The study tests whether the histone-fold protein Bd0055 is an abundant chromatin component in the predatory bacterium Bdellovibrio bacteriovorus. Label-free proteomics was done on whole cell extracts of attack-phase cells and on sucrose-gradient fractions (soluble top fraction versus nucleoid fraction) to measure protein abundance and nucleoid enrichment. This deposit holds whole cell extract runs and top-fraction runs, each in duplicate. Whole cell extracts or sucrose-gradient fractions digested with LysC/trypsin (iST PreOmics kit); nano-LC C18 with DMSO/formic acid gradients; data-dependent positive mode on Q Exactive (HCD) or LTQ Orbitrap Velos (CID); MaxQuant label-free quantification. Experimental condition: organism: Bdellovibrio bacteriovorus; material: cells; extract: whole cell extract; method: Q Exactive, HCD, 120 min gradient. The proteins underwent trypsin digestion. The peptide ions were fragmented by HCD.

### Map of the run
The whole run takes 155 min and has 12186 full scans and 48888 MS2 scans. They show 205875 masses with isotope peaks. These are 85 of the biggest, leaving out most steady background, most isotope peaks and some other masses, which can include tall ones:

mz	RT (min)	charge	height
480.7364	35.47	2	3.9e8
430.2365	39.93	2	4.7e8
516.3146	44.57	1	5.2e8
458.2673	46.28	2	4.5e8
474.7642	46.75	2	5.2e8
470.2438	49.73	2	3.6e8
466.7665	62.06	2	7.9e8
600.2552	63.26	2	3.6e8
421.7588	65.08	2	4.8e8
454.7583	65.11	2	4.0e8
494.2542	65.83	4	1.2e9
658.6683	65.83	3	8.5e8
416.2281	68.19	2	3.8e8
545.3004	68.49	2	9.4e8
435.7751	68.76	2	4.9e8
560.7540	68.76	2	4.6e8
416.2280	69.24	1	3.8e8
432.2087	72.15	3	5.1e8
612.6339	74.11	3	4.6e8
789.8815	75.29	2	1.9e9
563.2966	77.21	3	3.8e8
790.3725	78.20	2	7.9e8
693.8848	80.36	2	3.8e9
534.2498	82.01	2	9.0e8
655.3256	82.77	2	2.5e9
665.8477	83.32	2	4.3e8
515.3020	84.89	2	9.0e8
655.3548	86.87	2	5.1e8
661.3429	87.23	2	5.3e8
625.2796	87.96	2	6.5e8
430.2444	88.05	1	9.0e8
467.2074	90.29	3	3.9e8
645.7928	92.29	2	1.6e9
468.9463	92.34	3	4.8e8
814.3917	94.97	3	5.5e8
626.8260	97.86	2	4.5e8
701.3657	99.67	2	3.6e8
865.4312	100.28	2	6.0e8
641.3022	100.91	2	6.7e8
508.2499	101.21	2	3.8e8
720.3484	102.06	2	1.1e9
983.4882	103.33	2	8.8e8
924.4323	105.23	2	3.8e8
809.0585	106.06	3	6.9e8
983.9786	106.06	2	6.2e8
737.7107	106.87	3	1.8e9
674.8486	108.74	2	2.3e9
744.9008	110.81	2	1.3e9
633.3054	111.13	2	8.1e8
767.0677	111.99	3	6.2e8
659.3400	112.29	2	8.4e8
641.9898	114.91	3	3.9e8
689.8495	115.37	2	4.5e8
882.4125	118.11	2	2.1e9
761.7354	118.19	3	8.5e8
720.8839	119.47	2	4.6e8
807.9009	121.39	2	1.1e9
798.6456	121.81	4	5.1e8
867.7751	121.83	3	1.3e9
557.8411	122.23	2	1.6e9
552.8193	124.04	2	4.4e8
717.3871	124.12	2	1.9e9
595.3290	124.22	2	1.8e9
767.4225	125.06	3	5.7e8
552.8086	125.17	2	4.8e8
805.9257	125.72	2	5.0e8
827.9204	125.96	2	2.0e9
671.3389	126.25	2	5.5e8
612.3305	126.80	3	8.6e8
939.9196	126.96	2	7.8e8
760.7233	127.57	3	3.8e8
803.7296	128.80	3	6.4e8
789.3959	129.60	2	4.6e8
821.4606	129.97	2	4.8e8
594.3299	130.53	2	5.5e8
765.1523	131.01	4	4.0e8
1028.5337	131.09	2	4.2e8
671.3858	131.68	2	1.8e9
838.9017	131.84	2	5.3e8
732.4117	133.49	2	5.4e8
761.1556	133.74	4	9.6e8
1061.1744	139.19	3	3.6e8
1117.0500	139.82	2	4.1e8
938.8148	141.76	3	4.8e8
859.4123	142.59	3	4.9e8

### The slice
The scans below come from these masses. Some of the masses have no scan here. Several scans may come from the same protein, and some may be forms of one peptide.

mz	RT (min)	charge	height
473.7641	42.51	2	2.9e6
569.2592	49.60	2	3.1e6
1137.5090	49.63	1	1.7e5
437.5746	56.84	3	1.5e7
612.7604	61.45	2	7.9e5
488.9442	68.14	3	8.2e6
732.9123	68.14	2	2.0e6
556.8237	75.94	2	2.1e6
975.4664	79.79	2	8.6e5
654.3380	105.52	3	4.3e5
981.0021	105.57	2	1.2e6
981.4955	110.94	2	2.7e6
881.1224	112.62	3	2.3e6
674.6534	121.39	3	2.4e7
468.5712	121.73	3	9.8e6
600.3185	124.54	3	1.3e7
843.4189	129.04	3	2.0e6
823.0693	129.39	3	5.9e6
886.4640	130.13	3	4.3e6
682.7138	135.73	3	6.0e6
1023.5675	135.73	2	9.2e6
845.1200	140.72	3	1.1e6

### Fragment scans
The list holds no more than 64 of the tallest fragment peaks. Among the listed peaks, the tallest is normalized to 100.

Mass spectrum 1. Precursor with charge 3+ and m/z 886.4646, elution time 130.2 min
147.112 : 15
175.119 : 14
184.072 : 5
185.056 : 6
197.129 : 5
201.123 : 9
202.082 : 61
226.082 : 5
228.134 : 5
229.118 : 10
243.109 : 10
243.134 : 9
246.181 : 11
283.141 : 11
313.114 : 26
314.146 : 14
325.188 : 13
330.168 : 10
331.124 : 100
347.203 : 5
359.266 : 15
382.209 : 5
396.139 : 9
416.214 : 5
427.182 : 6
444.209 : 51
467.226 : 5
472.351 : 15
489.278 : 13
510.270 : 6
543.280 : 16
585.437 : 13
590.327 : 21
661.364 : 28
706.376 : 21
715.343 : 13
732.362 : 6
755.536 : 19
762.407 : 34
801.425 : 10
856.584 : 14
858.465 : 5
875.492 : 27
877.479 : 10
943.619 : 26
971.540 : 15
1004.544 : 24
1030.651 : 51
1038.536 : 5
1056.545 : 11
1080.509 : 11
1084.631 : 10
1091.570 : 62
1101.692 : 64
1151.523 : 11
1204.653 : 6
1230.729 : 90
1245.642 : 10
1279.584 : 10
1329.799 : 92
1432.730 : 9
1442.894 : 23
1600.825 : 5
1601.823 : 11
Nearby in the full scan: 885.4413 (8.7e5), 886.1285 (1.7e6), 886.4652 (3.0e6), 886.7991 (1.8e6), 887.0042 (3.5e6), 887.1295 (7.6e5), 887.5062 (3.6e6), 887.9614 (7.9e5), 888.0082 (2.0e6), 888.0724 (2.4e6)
Plausible peptides: {"QNALGFTPLNPANNLSELTATAATAR as its M+1 isotope": 0.99}
Fragment assignments:
* 175.119 = y1
* 226.082 = b2-NH3
* 243.109 = b2
* 283.141 = internal NPA
* 314.146 = b3
* 325.188 = internal PLN
* 330.168 = internal LSE
* 347.203 = y3
* 444.209 = internal NLSE
* 467.226 = b5-NH3
* 489.278 = y5
* 510.270 = internal PANNL
* 590.327 = y6
* 661.364 = y7
* 715.343 = b7-NH3
* 732.362 = b7
* 762.407 = y8
* 858.465 = y9-NH3
* 875.492 = y9
* 1004.544 = y10
* 1038.536 = b10-H2O
* 1056.545 = b10
* 1091.570 = y11
* 1204.653 = y12
* 1432.730 = y14
* 1600.825 = y16
* 1601.823 = y16 M+1

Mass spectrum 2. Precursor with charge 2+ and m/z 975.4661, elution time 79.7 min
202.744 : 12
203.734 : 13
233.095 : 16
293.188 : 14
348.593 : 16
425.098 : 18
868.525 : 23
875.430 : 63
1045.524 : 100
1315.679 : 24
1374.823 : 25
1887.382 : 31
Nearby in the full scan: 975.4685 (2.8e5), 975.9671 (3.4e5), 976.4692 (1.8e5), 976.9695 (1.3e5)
Plausible peptides: {"MTVDTSGNVGIGQATDANAK": 0.60}
Fragment assignments:
* 233.095 = b2
* 875.430 = y9
* 1045.524 = y11
* 1315.679 = y14

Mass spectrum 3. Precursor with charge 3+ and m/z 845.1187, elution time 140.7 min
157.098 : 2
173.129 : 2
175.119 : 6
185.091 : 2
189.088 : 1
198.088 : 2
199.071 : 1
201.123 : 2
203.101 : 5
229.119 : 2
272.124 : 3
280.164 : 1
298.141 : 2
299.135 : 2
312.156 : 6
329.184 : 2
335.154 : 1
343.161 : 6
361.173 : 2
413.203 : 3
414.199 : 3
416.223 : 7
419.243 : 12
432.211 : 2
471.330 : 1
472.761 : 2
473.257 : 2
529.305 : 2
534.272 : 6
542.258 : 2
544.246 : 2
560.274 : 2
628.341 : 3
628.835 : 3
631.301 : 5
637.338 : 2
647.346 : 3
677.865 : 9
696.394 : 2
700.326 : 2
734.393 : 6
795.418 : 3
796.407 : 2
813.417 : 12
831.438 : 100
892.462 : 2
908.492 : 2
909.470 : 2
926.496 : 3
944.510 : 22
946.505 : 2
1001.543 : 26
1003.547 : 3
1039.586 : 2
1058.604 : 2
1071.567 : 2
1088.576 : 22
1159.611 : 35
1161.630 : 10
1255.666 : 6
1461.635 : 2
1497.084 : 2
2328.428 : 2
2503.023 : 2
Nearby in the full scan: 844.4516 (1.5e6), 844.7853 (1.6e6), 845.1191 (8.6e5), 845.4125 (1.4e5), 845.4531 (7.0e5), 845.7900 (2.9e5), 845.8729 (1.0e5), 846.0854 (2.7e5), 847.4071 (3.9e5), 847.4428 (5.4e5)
Plausible peptides: {"TTSAAQASLILDTVASGIPSIDMLR as its M+2 isotope": 0.99}
Fragment assignments:
* 173.129 = internal SL-CO
* 175.119 = y1
* 185.091 = b2-H2O
* 189.088 = internal TS
* 201.123 = internal SL
* 203.101 = b2
* 229.119 = internal LD
* 272.124 = b3-H2O
* 329.184 = internal ASGI
* 343.161 = b4-H2O
* 361.173 = b4
* 413.203 = internal PSID
* 414.199 = b5-H2O
* 416.223 = y7 2+
* 419.243 = y3
* 432.211 = b5
* 472.761 = y8 2+
* 534.272 = y4
* 542.258 = b6-H2O
* 544.246 = internal PSIDM
* 560.274 = b6
* 631.301 = b7
* 647.346 = y5
* 700.326 = b8-H2O
* 734.393 = y6
* 813.417 = b9-H2O
* 831.438 = y7
* 926.496 = b10-H2O
* 944.510 = b10
* 1001.543 = y9
* 1039.586 = b11-H2O
* 1071.567 = y10-NH3
* 1088.576 = y10
* 1159.611 = y11
* 1255.666 = b13-H2O

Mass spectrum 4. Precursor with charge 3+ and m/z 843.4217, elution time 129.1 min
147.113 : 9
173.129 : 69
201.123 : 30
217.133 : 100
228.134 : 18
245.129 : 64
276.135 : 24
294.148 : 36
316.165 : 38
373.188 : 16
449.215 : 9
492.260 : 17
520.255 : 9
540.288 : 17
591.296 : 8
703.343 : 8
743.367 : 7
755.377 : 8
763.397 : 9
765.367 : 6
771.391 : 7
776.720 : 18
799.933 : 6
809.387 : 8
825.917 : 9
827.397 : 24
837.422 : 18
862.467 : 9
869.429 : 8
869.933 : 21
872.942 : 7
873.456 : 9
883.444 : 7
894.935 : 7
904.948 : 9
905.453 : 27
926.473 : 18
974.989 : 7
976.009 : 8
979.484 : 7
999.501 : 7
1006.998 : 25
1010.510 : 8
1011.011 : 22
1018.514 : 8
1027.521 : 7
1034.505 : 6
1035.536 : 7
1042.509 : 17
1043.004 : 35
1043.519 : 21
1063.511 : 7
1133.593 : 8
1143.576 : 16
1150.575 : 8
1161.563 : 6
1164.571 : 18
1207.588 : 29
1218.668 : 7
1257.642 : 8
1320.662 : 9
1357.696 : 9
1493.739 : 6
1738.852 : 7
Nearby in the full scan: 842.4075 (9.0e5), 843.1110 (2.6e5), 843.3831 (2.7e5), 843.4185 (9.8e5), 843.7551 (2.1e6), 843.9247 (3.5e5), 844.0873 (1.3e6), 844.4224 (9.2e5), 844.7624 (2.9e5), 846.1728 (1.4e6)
Plausible peptides: {"TVPFAGFASSAATLGSHVATDFVM[Oxidation]K": 0.99}
Fragment assignments:
* 147.113 = y1
* 173.129 = a2
* 201.123 = b2
* 276.135 = internal FAG
* 294.148 = y2
* 316.165 = internal PFA
* 373.188 = internal PFAG
* 520.255 = internal PFAGF
* 540.288 = y4
* 591.296 = internal PFAGFA
* 763.397 = y7-CH4SO
* 776.720 = y23 3+
* 809.387 = y7-H2O
* 825.917 = y16 2+
* 827.397 = y7
* 837.422 = prec-H2O 3+
* 862.467 = y8-CH4SO
* 869.429 = y17 2+
* 872.942 = y18-CH4SO 2+
* 904.948 = y18 2+
* 926.473 = y8
* 974.989 = y20-CH4SO 2+
* 1006.998 = y20 2+
* 1010.510 = y21-CH4SO 2+
* 1018.514 = b11-H2O
* 1042.509 = y21 2+
* 1043.004 = y21 2+ M+1
* 1063.511 = y9
* 1143.576 = y11-CH4SO
* 1150.575 = y10
* 1164.571 = y23 2+
* 1207.588 = y11
* 1320.662 = y12

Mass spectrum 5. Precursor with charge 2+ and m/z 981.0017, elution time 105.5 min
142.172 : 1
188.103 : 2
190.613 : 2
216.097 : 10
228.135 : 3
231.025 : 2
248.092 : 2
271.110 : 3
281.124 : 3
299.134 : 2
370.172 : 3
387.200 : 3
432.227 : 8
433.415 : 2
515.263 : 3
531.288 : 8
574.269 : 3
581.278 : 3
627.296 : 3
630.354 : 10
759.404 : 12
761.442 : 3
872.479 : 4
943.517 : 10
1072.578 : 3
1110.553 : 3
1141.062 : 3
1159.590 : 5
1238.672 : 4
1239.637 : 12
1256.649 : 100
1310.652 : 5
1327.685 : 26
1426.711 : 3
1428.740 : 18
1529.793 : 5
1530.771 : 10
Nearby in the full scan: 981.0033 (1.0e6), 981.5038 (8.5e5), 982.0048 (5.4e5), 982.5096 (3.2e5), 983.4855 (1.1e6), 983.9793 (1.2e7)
Plausible peptides: {"FGINTTAPSEALEVNGNVK": 0.99}
Fragment assignments:
* 188.103 = internal NT-CO
* 216.097 = internal NT
* 228.135 = internal IN
* 432.227 = b4
* 515.263 = b5-H2O
* 531.288 = y5
* 627.296 = internal PSEALE
* 630.354 = y6
* 759.404 = y7
* 872.479 = y8
* 943.517 = y9
* 1072.578 = y10
* 1159.590 = y11
* 1239.637 = y12-NH3
* 1256.649 = y12
* 1310.652 = y13-NH3
* 1327.685 = y13
* 1428.740 = y14
* 1529.793 = y15

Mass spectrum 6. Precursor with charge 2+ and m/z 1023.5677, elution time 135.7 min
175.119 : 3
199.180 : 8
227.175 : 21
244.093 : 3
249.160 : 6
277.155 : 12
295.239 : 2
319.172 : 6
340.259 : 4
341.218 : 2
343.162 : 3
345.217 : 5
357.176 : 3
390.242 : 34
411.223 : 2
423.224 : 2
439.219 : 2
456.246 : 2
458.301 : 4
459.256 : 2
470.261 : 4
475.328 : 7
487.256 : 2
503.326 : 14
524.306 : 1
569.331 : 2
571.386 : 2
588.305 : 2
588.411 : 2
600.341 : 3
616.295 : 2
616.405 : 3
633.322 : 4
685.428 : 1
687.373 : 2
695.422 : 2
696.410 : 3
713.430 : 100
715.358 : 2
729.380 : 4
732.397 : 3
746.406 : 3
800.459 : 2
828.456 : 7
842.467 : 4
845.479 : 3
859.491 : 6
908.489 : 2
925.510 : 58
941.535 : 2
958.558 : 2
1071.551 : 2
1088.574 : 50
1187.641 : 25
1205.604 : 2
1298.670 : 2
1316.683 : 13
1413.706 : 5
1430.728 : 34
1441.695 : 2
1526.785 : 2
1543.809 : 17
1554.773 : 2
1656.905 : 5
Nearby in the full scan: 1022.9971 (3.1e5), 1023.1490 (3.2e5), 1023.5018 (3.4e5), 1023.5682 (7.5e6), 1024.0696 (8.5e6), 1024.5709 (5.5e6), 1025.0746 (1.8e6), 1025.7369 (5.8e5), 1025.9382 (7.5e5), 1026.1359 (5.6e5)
Plausible peptides: {"ILYLLNEVYPDPILAGSR": 0.99}
Fragment assignments:
* 175.119 = y1
* 199.180 = a2
* 227.175 = b2
* 244.093 = internal NE
* 249.160 = internal LY-CO
* 277.155 = internal LY
* 319.172 = y3
* 341.218 = internal LLN
* 343.162 = internal NEV
* 357.176 = internal LNE
* 390.242 = b3
* 423.224 = internal PDPI
* 456.246 = internal LNEV
* 470.261 = internal LLNE
* 475.328 = a4
* 503.326 = b4
* 588.411 = a5
* 616.405 = b5
* 695.422 = y7-H2O
* 696.410 = y7-NH3
* 713.430 = y7
* 828.456 = y8
* 842.467 = b7-NH3
* 859.491 = b7
* 908.489 = y9-NH3
* 925.510 = y9
* 941.535 = b8-NH3
* 958.558 = b8
* 1071.551 = y10-NH3
* 1088.574 = y10
* 1187.641 = y11
* 1298.670 = y12-H2O
* 1316.683 = y12
* 1543.809 = y14

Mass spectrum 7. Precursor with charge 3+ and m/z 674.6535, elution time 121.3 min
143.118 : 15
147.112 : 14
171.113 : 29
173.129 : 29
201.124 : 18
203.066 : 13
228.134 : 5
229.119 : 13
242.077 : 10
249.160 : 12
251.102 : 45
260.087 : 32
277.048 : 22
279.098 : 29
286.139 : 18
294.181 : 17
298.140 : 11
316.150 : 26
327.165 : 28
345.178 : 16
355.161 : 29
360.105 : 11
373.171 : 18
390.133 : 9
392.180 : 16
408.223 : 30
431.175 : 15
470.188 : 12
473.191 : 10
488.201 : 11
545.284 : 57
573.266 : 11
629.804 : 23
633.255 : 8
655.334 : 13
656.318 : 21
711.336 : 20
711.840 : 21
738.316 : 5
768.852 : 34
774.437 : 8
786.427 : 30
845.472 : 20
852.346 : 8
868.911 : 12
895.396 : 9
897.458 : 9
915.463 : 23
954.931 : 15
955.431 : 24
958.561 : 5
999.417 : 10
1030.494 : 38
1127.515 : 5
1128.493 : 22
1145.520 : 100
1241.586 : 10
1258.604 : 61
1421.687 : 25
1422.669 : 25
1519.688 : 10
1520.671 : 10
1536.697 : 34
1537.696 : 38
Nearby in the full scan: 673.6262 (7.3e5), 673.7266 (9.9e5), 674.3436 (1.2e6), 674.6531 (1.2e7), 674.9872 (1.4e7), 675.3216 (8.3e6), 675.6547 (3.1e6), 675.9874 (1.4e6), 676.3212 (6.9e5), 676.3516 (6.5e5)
Plausible peptides: {"IGDSIDYLDDEIQHNFK": 0.99}
Fragment assignments:
* 143.118 = a2
* 147.112 = y1
* 171.113 = b2
* 173.129 = internal SI-CO
* 201.124 = internal SI
* 203.066 = internal DS
* 229.119 = internal ID
* 242.077 = internal GDS-H2O
* 251.102 = internal DY-CO
* 260.087 = internal GDS
* 279.098 = internal DY
* 286.139 = b3
* 294.181 = y2
* 298.140 = internal DSI-H2O
* 316.150 = internal DSI
* 345.178 = a4
* 355.161 = b4-H2O
* 360.105 = internal DDE
* 373.171 = b4
* 392.180 = internal IDY
* 408.223 = y3
* 431.175 = internal DSID
* 545.284 = y4
* 573.266 = y9 2+
* 629.804 = y10 2+
* 656.318 = y5-NH3
* 711.336 = y11 2+
* 711.840 = y11 2+ M+1
* 768.852 = y12 2+
* 786.427 = y6
* 868.911 = y14 2+
* 897.458 = y7-H2O
* 915.463 = y7
* 954.931 = y16 2+
* 955.431 = y16 2+ M+1
* 1030.494 = y8
* 1127.515 = y9-H2O
* 1128.493 = y9-NH3
* 1145.520 = y9
* 1241.586 = y10-NH3
* 1258.604 = y10
* 1421.687 = y11
* 1519.688 = y12-NH3
* 1536.697 = y12
* 1537.696 = y12 M+1

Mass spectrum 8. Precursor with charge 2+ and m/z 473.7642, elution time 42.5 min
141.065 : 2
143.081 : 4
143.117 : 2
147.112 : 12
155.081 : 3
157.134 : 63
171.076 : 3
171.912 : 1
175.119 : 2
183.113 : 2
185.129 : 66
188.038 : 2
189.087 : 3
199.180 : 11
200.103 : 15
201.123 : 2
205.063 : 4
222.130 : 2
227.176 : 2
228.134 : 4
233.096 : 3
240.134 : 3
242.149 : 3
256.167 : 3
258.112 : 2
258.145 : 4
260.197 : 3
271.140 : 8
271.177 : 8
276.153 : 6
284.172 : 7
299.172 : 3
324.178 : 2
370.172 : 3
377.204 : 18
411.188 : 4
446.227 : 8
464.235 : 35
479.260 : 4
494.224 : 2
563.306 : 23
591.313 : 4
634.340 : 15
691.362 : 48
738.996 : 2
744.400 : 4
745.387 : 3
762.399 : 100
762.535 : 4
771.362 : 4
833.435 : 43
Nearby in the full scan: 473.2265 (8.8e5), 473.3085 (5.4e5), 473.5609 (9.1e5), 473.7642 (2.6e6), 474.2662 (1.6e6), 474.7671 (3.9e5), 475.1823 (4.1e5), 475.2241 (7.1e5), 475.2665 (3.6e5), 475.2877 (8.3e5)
Plausible peptides: {"LAAGAVSTEK": 0.70, "IAAGAVSTEK": 0.25}
Fragment assignments (first sequence):
* 143.081 = internal AA
* 147.112 = y1
* 157.134 = a2
* 171.076 = internal ST-H2O
* 185.129 = b2
* 189.087 = internal ST
* 200.103 = internal AAG
* 228.134 = internal GAV
* 256.167 = b3
* 258.145 = y2-H2O
* 271.140 = internal AAGA
* 276.153 = y2
* 299.172 = internal AGAV
* 377.204 = y3
* 446.227 = y4-H2O
* 464.235 = y4
* 563.306 = y5
* 634.340 = y6
* 691.362 = y7
* 762.399 = y8
* 833.435 = y9

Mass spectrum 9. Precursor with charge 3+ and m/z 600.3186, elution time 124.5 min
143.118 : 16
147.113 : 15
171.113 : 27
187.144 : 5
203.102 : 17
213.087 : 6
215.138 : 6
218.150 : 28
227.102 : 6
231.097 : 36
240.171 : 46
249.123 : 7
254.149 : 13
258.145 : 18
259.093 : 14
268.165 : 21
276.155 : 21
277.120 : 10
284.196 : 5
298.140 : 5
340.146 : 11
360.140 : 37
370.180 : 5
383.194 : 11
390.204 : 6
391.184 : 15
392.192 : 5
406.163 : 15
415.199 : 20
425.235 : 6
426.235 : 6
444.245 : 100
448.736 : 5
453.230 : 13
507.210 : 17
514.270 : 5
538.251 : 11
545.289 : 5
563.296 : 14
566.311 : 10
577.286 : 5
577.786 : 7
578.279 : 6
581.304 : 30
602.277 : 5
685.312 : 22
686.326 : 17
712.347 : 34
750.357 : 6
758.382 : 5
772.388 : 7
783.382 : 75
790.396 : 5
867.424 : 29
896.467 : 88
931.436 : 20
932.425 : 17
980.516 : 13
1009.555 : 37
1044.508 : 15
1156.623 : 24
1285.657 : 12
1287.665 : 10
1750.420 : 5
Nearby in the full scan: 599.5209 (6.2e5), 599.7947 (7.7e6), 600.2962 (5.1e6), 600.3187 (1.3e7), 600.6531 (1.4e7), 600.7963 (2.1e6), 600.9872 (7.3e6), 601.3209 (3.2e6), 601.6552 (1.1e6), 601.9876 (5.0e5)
Plausible peptides: {"LGLTEEFILAMHPEAK": 0.99}
Fragment assignments:
* 143.118 = a2
* 147.113 = y1
* 171.113 = b2
* 187.144 = internal LT-CO
* 203.102 = internal TE-CO
* 213.087 = internal TE-H2O
* 215.138 = internal LT
* 218.150 = y2
* 227.102 = internal PE
* 231.097 = internal TE
* 249.123 = internal EF-CO
* 259.093 = internal EE
* 277.120 = internal EF
* 284.196 = b3
* 298.140 = internal PEA
* 340.146 = internal AMH
* 360.140 = internal TEE
* 383.194 = y7-H2O 2+
* 390.204 = internal EFI
* 392.192 = y7 2+
* 406.163 = internal EEF
* 426.235 = y4-H2O
* 444.245 = y4
* 448.736 = y8 2+
* 453.230 = internal LAMH
* 507.210 = internal TEEF
* 563.296 = y5-H2O
* 581.304 = y5
* 712.347 = y6
* 758.382 = y13 2+
* 772.388 = b7-H2O
* 783.382 = y7
* 790.396 = b7
* 896.467 = y8
* 1009.555 = y9
* 1156.623 = y10
* 1285.657 = y11

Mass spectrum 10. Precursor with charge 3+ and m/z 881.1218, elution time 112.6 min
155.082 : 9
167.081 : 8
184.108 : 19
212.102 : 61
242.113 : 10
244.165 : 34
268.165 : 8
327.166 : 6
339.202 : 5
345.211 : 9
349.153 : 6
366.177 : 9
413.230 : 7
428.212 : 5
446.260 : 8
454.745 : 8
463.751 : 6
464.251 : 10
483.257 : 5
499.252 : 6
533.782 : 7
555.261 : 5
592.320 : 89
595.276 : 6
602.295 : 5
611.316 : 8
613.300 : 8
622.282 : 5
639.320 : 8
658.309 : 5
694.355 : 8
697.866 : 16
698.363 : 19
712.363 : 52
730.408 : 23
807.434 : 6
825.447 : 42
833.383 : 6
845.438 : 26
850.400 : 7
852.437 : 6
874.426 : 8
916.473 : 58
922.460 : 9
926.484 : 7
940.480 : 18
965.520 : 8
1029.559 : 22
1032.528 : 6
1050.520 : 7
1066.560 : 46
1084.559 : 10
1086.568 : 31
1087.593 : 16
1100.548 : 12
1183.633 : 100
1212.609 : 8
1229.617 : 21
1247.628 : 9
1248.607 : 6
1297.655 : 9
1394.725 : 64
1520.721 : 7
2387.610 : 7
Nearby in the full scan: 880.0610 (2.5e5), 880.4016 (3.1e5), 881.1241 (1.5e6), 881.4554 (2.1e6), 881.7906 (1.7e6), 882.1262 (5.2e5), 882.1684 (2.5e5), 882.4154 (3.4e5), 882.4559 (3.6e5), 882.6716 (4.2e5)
Plausible peptides: {"TPTGAAGGVLTGTYPNPGLADNAVTTPK": 0.95}
Fragment assignments:
* 155.082 = internal PG
* 184.108 = internal PN-CO
* 212.102 = internal PN
* 244.165 = y2
* 268.165 = internal PGL
* 327.166 = internal PTGA
* 339.202 = internal PGLA
* 345.211 = y3
* 366.177 = internal PNPG
* 428.212 = b5
* 446.260 = y4
* 499.252 = b6
* 592.320 = y12 2+
* 595.276 = b8-H2O
* 613.300 = b8
* 694.355 = b9-H2O
* 697.866 = y14 2+
* 698.363 = y14 2+ M+1
* 712.363 = b9
* 730.408 = y7
* 807.434 = b10-H2O
* 825.447 = b10
* 845.438 = y8
* 916.473 = y9
* 926.484 = b11
* 1029.559 = y10
* 1066.560 = b13-H2O
* 1084.559 = b13
* 1086.568 = y11
* 1183.633 = y12
* 1229.617 = b14-H2O
* 1247.628 = b14
* 1394.725 = y14

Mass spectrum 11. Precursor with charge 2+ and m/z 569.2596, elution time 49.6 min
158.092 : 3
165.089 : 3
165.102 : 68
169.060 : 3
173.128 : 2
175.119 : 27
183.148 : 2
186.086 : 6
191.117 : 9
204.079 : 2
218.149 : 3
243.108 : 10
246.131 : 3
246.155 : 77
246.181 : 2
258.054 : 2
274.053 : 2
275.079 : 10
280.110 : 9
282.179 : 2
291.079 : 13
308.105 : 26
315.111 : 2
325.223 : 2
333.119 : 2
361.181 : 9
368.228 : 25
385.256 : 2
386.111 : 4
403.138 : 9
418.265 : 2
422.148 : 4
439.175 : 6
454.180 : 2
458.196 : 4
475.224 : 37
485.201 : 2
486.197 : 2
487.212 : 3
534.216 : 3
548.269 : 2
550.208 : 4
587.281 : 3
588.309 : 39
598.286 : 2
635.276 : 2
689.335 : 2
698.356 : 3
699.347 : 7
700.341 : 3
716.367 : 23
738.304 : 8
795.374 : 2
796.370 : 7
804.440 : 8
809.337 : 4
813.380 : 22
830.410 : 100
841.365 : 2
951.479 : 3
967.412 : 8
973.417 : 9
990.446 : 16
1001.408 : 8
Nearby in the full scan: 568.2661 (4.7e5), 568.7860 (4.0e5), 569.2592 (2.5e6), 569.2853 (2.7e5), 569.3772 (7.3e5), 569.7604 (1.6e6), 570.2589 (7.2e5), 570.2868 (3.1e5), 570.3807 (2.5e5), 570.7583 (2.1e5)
Plausible peptides: {"FC[Carbamidomethyl]NQINDAR": 0.99}
Fragment assignments:
* 158.092 = y1-NH3
* 175.119 = y1
* 243.108 = internal NQ
* 246.155 = y2
* 275.079 = internal C[Carbamidomethyl]N
* 280.110 = a2
* 308.105 = b2
* 361.181 = y3
* 403.138 = internal C[Carbamidomethyl]NQ
* 422.148 = b3
* 458.196 = y4-NH3
* 475.224 = y4
* 487.212 = y8-NH3 2+
* 550.208 = b4
* 588.309 = y5
* 698.356 = y6-H2O
* 699.347 = y6-NH3
* 716.367 = y6
* 813.380 = y7-NH3
* 830.410 = y7
* 973.417 = y8-NH3
* 990.446 = y8
Looks chimeric with: GQM[Oxidation]SADLTVAK, 2+, precursor 568.79. Ions: b2 186.086, y2 218.149, b3 333.119, y4 418.265, y8 804.440, y9 951.479

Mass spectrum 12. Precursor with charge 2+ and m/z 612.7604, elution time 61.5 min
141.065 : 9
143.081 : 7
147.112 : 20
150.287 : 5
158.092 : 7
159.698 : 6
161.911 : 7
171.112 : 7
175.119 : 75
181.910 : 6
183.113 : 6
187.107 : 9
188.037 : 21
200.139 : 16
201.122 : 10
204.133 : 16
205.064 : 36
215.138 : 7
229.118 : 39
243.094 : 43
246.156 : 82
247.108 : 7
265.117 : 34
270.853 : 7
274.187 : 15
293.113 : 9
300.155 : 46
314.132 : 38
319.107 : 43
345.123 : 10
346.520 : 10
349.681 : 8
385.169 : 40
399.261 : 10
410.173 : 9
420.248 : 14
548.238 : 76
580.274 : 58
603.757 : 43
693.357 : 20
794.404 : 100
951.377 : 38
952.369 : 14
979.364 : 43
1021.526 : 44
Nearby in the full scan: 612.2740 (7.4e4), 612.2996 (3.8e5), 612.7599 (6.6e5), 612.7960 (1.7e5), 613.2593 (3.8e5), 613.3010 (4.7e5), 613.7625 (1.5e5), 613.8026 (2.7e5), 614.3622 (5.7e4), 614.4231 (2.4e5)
Plausible peptides: no reliable match
Several fragments fit a peptide of similar m/z: GM[Oxidation]NITIC[Carbamidomethyl]TTAK, 2+, precursor 613.30. Ions: y1 147.112, b2 205.064, b3 319.107, y4 420.248, y5 580.274, y6 693.357, y7 794.404

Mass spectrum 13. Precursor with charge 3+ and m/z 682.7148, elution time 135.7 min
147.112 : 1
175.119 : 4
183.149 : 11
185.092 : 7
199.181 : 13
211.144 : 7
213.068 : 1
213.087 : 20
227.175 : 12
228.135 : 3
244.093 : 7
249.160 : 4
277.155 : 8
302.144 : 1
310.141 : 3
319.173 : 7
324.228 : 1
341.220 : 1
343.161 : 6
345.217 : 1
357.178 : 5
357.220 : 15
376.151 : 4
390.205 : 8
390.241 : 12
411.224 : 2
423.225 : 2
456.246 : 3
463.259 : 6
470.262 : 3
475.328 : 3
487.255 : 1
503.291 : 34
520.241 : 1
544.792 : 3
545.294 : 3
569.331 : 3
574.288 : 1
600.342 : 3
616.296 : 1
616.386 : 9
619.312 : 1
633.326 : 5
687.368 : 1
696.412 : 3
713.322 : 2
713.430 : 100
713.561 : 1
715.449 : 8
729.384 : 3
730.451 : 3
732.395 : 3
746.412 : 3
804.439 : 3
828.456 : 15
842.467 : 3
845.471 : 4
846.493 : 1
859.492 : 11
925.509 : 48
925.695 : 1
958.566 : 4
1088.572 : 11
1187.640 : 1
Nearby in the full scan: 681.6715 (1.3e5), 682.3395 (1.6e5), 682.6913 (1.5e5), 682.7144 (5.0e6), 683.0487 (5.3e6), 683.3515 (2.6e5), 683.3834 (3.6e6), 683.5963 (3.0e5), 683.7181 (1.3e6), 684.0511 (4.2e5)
The same neutral mass as scan 6, at another charge and at about the same time. The peaks in common include that scan's b8, y1, y3, y7, y8, y9, y10 and y11.
Plausible peptides: {"ILYLLNEVYPDPILAGSR": 0.99}
Fragment assignments:
* 175.119 = y1
* 183.149 = internal PI-CO
* 185.092 = internal PD-CO
* 199.181 = a2
* 211.144 = internal PI
* 213.087 = internal PD
* 227.175 = b2
* 228.135 = internal LN
* 244.093 = internal NE
* 249.160 = internal LY-CO
* 277.155 = internal LY
* 302.144 = y3-NH3
* 310.141 = internal PDP
* 319.173 = y3
* 324.228 = internal PIL
* 341.220 = internal LLN
* 343.161 = internal NEV
* 357.178 = internal LNE
* 357.220 = y7 2+
* 376.151 = internal YPD
* 390.205 = y4
* 390.241 = b3
* 423.225 = internal PDPI
* 456.246 = internal LNEV
* 463.259 = y9 2+
* 470.262 = internal LLNE
* 503.291 = y5
* 544.792 = y10 2+
* 545.294 = y10 2+ M+1
* 696.412 = y7-NH3
* 713.430 = y7
* 730.451 = b6
* 828.456 = y8
* 842.467 = b7-NH3
* 859.492 = b7
* 925.509 = y9
* 958.566 = b8
* 1088.572 = y10
* 1187.640 = y11

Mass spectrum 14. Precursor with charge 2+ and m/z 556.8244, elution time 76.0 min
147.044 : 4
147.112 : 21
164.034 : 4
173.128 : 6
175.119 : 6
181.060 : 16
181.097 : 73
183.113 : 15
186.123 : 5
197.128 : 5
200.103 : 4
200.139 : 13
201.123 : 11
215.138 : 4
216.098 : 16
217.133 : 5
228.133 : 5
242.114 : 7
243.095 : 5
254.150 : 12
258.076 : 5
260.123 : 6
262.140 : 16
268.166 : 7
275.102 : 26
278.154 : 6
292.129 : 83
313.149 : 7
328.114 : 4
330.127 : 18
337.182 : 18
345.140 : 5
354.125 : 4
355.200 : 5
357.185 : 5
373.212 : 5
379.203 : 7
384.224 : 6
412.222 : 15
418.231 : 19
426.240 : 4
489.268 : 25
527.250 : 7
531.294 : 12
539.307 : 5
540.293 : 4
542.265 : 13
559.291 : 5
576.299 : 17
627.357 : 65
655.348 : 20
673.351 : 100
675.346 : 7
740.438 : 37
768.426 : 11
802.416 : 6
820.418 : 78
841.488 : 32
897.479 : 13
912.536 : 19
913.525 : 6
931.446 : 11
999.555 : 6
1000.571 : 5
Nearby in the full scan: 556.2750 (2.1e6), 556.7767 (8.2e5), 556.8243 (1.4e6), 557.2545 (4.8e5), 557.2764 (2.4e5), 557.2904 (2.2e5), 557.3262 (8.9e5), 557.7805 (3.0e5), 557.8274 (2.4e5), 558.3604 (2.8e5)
Plausible peptides: {"LSATLAPGNIR": 0.99}
Fragment assignments:
* 173.128 = a2
* 175.119 = y1
* 183.113 = b2-H2O
* 201.123 = b2
* 242.114 = internal SAT-H2O
* 254.150 = b3-H2O
* 260.123 = internal SAT
* 355.200 = b4-H2O
* 373.212 = b4
* 627.357 = y6
* 740.438 = y7
* 841.488 = y8
* 912.536 = y9
* 999.555 = y10
Looks chimeric with: SQEIIYTMK, 2+, precursor 556.79. Ions: y1 147.112, b2 216.098, y2 278.154, b3 345.140, y3 379.203, y4 542.265, y5 655.348, y7 897.479

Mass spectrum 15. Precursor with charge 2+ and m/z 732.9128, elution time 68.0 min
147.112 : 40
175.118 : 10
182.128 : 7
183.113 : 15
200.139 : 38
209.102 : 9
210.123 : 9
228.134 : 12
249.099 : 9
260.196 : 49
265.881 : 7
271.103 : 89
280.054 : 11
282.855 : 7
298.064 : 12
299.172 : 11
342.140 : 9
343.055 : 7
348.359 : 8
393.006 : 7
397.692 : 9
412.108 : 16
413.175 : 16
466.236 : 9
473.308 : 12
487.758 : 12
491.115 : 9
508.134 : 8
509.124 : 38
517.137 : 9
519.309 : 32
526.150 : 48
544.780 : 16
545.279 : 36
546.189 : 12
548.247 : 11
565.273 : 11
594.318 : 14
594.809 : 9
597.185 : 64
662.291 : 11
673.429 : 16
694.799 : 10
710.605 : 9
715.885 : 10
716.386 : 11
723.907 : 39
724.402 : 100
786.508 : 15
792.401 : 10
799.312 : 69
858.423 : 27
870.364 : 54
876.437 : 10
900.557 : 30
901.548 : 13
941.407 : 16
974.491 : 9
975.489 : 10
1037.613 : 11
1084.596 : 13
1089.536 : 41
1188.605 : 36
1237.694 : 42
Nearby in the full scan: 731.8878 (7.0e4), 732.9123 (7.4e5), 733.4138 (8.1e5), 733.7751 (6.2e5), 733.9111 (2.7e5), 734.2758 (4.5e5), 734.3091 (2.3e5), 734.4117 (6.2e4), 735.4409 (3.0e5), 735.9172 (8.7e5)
Plausible peptides: {"QVAEHNITVNVLK": 0.99}
Fragment assignments:
* 147.112 = y1
* 200.139 = a2
* 210.123 = b2-H2O
* 228.134 = b2
* 260.196 = y2
* 299.172 = b3
* 473.308 = y4
* 487.758 = b9-H2O 2+
* 519.309 = y9 2+
* 544.780 = b10-H2O 2+
* 545.279 = b10-NH3 2+
* 548.247 = b5-NH3
* 565.273 = b5
* 594.318 = b11-H2O 2+
* 594.809 = b11-NH3 2+
* 662.291 = b6-NH3
* 673.429 = y6
* 723.907 = prec-H2O 2+
* 724.402 = prec-NH3 2+
* 786.508 = y7
* 792.401 = b7
* 900.557 = y8
* 974.491 = b9-H2O
* 975.489 = b9-NH3
* 1037.613 = y9
* 1089.536 = b10-NH3
* 1188.605 = b11-NH3
* 1237.694 = y11

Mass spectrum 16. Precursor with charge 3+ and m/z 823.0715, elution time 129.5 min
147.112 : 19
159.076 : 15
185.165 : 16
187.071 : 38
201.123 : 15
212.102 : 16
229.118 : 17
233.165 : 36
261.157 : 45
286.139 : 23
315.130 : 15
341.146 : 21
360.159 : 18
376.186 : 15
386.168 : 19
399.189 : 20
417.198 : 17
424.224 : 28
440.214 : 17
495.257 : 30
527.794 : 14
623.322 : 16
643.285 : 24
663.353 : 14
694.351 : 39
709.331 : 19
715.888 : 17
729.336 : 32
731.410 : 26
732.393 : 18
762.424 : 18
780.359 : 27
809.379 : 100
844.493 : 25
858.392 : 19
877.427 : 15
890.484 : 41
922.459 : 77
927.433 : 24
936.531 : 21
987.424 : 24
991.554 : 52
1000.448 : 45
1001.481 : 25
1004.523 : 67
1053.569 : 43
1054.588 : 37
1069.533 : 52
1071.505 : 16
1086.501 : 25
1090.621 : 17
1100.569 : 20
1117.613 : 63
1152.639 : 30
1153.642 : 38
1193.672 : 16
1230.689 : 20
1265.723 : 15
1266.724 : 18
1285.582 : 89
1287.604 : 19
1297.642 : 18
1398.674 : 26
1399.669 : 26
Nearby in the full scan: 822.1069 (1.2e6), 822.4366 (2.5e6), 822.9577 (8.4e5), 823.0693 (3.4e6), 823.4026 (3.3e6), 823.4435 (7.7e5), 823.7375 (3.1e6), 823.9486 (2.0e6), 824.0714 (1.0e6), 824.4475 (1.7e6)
Plausible peptides: {"DAVGSAAHAFGSVDLFIDAQAYNK": 0.99}
Fragment assignments:
* 147.112 = y1
* 159.076 = a2
* 187.071 = b2
* 261.157 = y2
* 286.139 = b3
* 315.130 = internal DAQ
* 376.186 = internal DLF
* 386.168 = internal DAQA
* 424.224 = y3
* 495.257 = y4
* 623.322 = y5
* 643.285 = b14 2+
* 694.351 = y6
* 709.331 = b8
* 780.359 = b9
* 809.379 = y7
* 922.459 = y8
* 927.433 = b10
* 1069.533 = y9
* 1071.505 = b12
* 1285.582 = b14
* 1297.642 = y11
* 1398.674 = b15
* 1399.669 = b15 M+1

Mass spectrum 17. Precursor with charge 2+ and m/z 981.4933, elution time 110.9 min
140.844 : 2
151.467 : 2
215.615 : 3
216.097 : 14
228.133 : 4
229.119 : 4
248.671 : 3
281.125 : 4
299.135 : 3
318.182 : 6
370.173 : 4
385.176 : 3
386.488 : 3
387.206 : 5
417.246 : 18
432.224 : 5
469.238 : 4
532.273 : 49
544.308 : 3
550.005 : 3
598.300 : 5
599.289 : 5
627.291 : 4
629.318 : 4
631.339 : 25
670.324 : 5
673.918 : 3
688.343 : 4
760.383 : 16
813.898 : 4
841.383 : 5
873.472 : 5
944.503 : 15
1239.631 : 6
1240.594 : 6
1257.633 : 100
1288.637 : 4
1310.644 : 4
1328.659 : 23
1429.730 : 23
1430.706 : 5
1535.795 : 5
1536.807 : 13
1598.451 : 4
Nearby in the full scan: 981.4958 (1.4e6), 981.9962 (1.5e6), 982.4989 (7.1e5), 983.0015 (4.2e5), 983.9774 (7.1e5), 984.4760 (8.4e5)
Against scan 5, the neutral mass is about 0.98 Da heavier. Shared peaks include that scan's b4. Moved by the same mass: scan 5's y5 to 532.273, y6 to 631.339, y7 to 760.383, y8 to 873.472, y9 to 944.503.
Plausible peptides: {"FGINTTAPSEALEVN[Deamidated]GNVK": 0.99}
Fragment assignments:
* 216.097 = internal NT
* 228.133 = internal IN
* 229.119 = internal EV
* 318.182 = b3
* 417.246 = y4
* 432.224 = b4
* 532.273 = y5
* 629.318 = y12 2+
* 631.339 = y6
* 760.383 = y7
* 813.898 = y16-H2O 2+
* 873.472 = y8
* 944.503 = y9
* 1239.631 = y12-H2O
* 1240.594 = y12-NH3
* 1257.633 = y12
* 1310.644 = y13-H2O
* 1328.659 = y13
* 1429.730 = y14
* 1430.706 = b14

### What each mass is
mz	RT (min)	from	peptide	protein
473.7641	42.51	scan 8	LAAGAVSTEK (I or L uncertain)	Cell wall surface anchor family protein (Q6MK32)
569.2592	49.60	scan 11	FC[Carbamidomethyl]NQINDAR	fabG
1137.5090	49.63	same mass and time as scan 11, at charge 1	FC[Carbamidomethyl]NQINDAR	fabG
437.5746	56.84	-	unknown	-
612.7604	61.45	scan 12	unknown	-
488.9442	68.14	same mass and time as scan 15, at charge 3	QVAEHNITVNVLK	fabG
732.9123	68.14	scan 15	QVAEHNITVNVLK	fabG
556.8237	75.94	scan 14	LSATLAPGNIR	Cell wall surface anchor family protein (Q6MK32)
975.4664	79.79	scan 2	MTVDTSGNVGIGQATDANAK (uncertain)	Cell wall surface anchor family protein (Q6MK32), if the peptide is right
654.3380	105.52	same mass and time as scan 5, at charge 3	FGINTTAPSEALEVNGNVK	Cell wall surface anchor family protein (Q6MK32)
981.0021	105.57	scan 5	FGINTTAPSEALEVNGNVK	Cell wall surface anchor family protein (Q6MK32)
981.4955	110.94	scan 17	FGINTTAPSEALEVN[Deamidated]GNVK	Cell wall surface anchor family protein (Q6MK32)
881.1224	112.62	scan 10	TPTGAAGGVLTGTYPNPGLADNAVTTPK	Cell wall surface anchor family protein (Q6MK32)
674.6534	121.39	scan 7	IGDSIDYLDDEIQHNFK	fabG
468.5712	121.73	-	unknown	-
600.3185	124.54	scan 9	LGLTEEFILAMHPEAK	fabG
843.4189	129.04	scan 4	TVPFAGFASSAATLGSHVATDFVM[Oxidation]K	Cell wall surface anchor family protein (Q6MK32)
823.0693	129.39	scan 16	DAVGSAAHAFGSVDLFIDAQAYNK	fabG
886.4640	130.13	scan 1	QNALGFTPLNPANNLSELTATAATAR as its M+1 isotope	Cell wall surface anchor family protein (Q6MK32)
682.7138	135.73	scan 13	ILYLLNEVYPDPILAGSR	fabG
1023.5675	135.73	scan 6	ILYLLNEVYPDPILAGSR	fabG
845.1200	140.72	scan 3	TTSAAQASLILDTVASGIPSIDMLR as its M+2 isotope	Cell wall surface anchor family protein (Q6MK32)

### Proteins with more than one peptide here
- Scans 1, 3, 4, 5, 8, 10, 14 and 17: 7 peptides of Cell wall surface anchor family protein (Bd2582, Q6MK32). These scans cover residues 145-169, 254-291, 451-476, 810-820, 1051-1075 and 1254-1272 of its 1416 residues. Scan 2 may belong here too.
- Scans 6, 7, 9, 11, 13, 15 and 16: 6 peptides of 3-ketoacyl-acyl carrier protein reductase (fabG, Q6MQQ5). These scans cover residues 47-55, 79-102, 108-124, 145-162 and 175-203 of its 250 residues.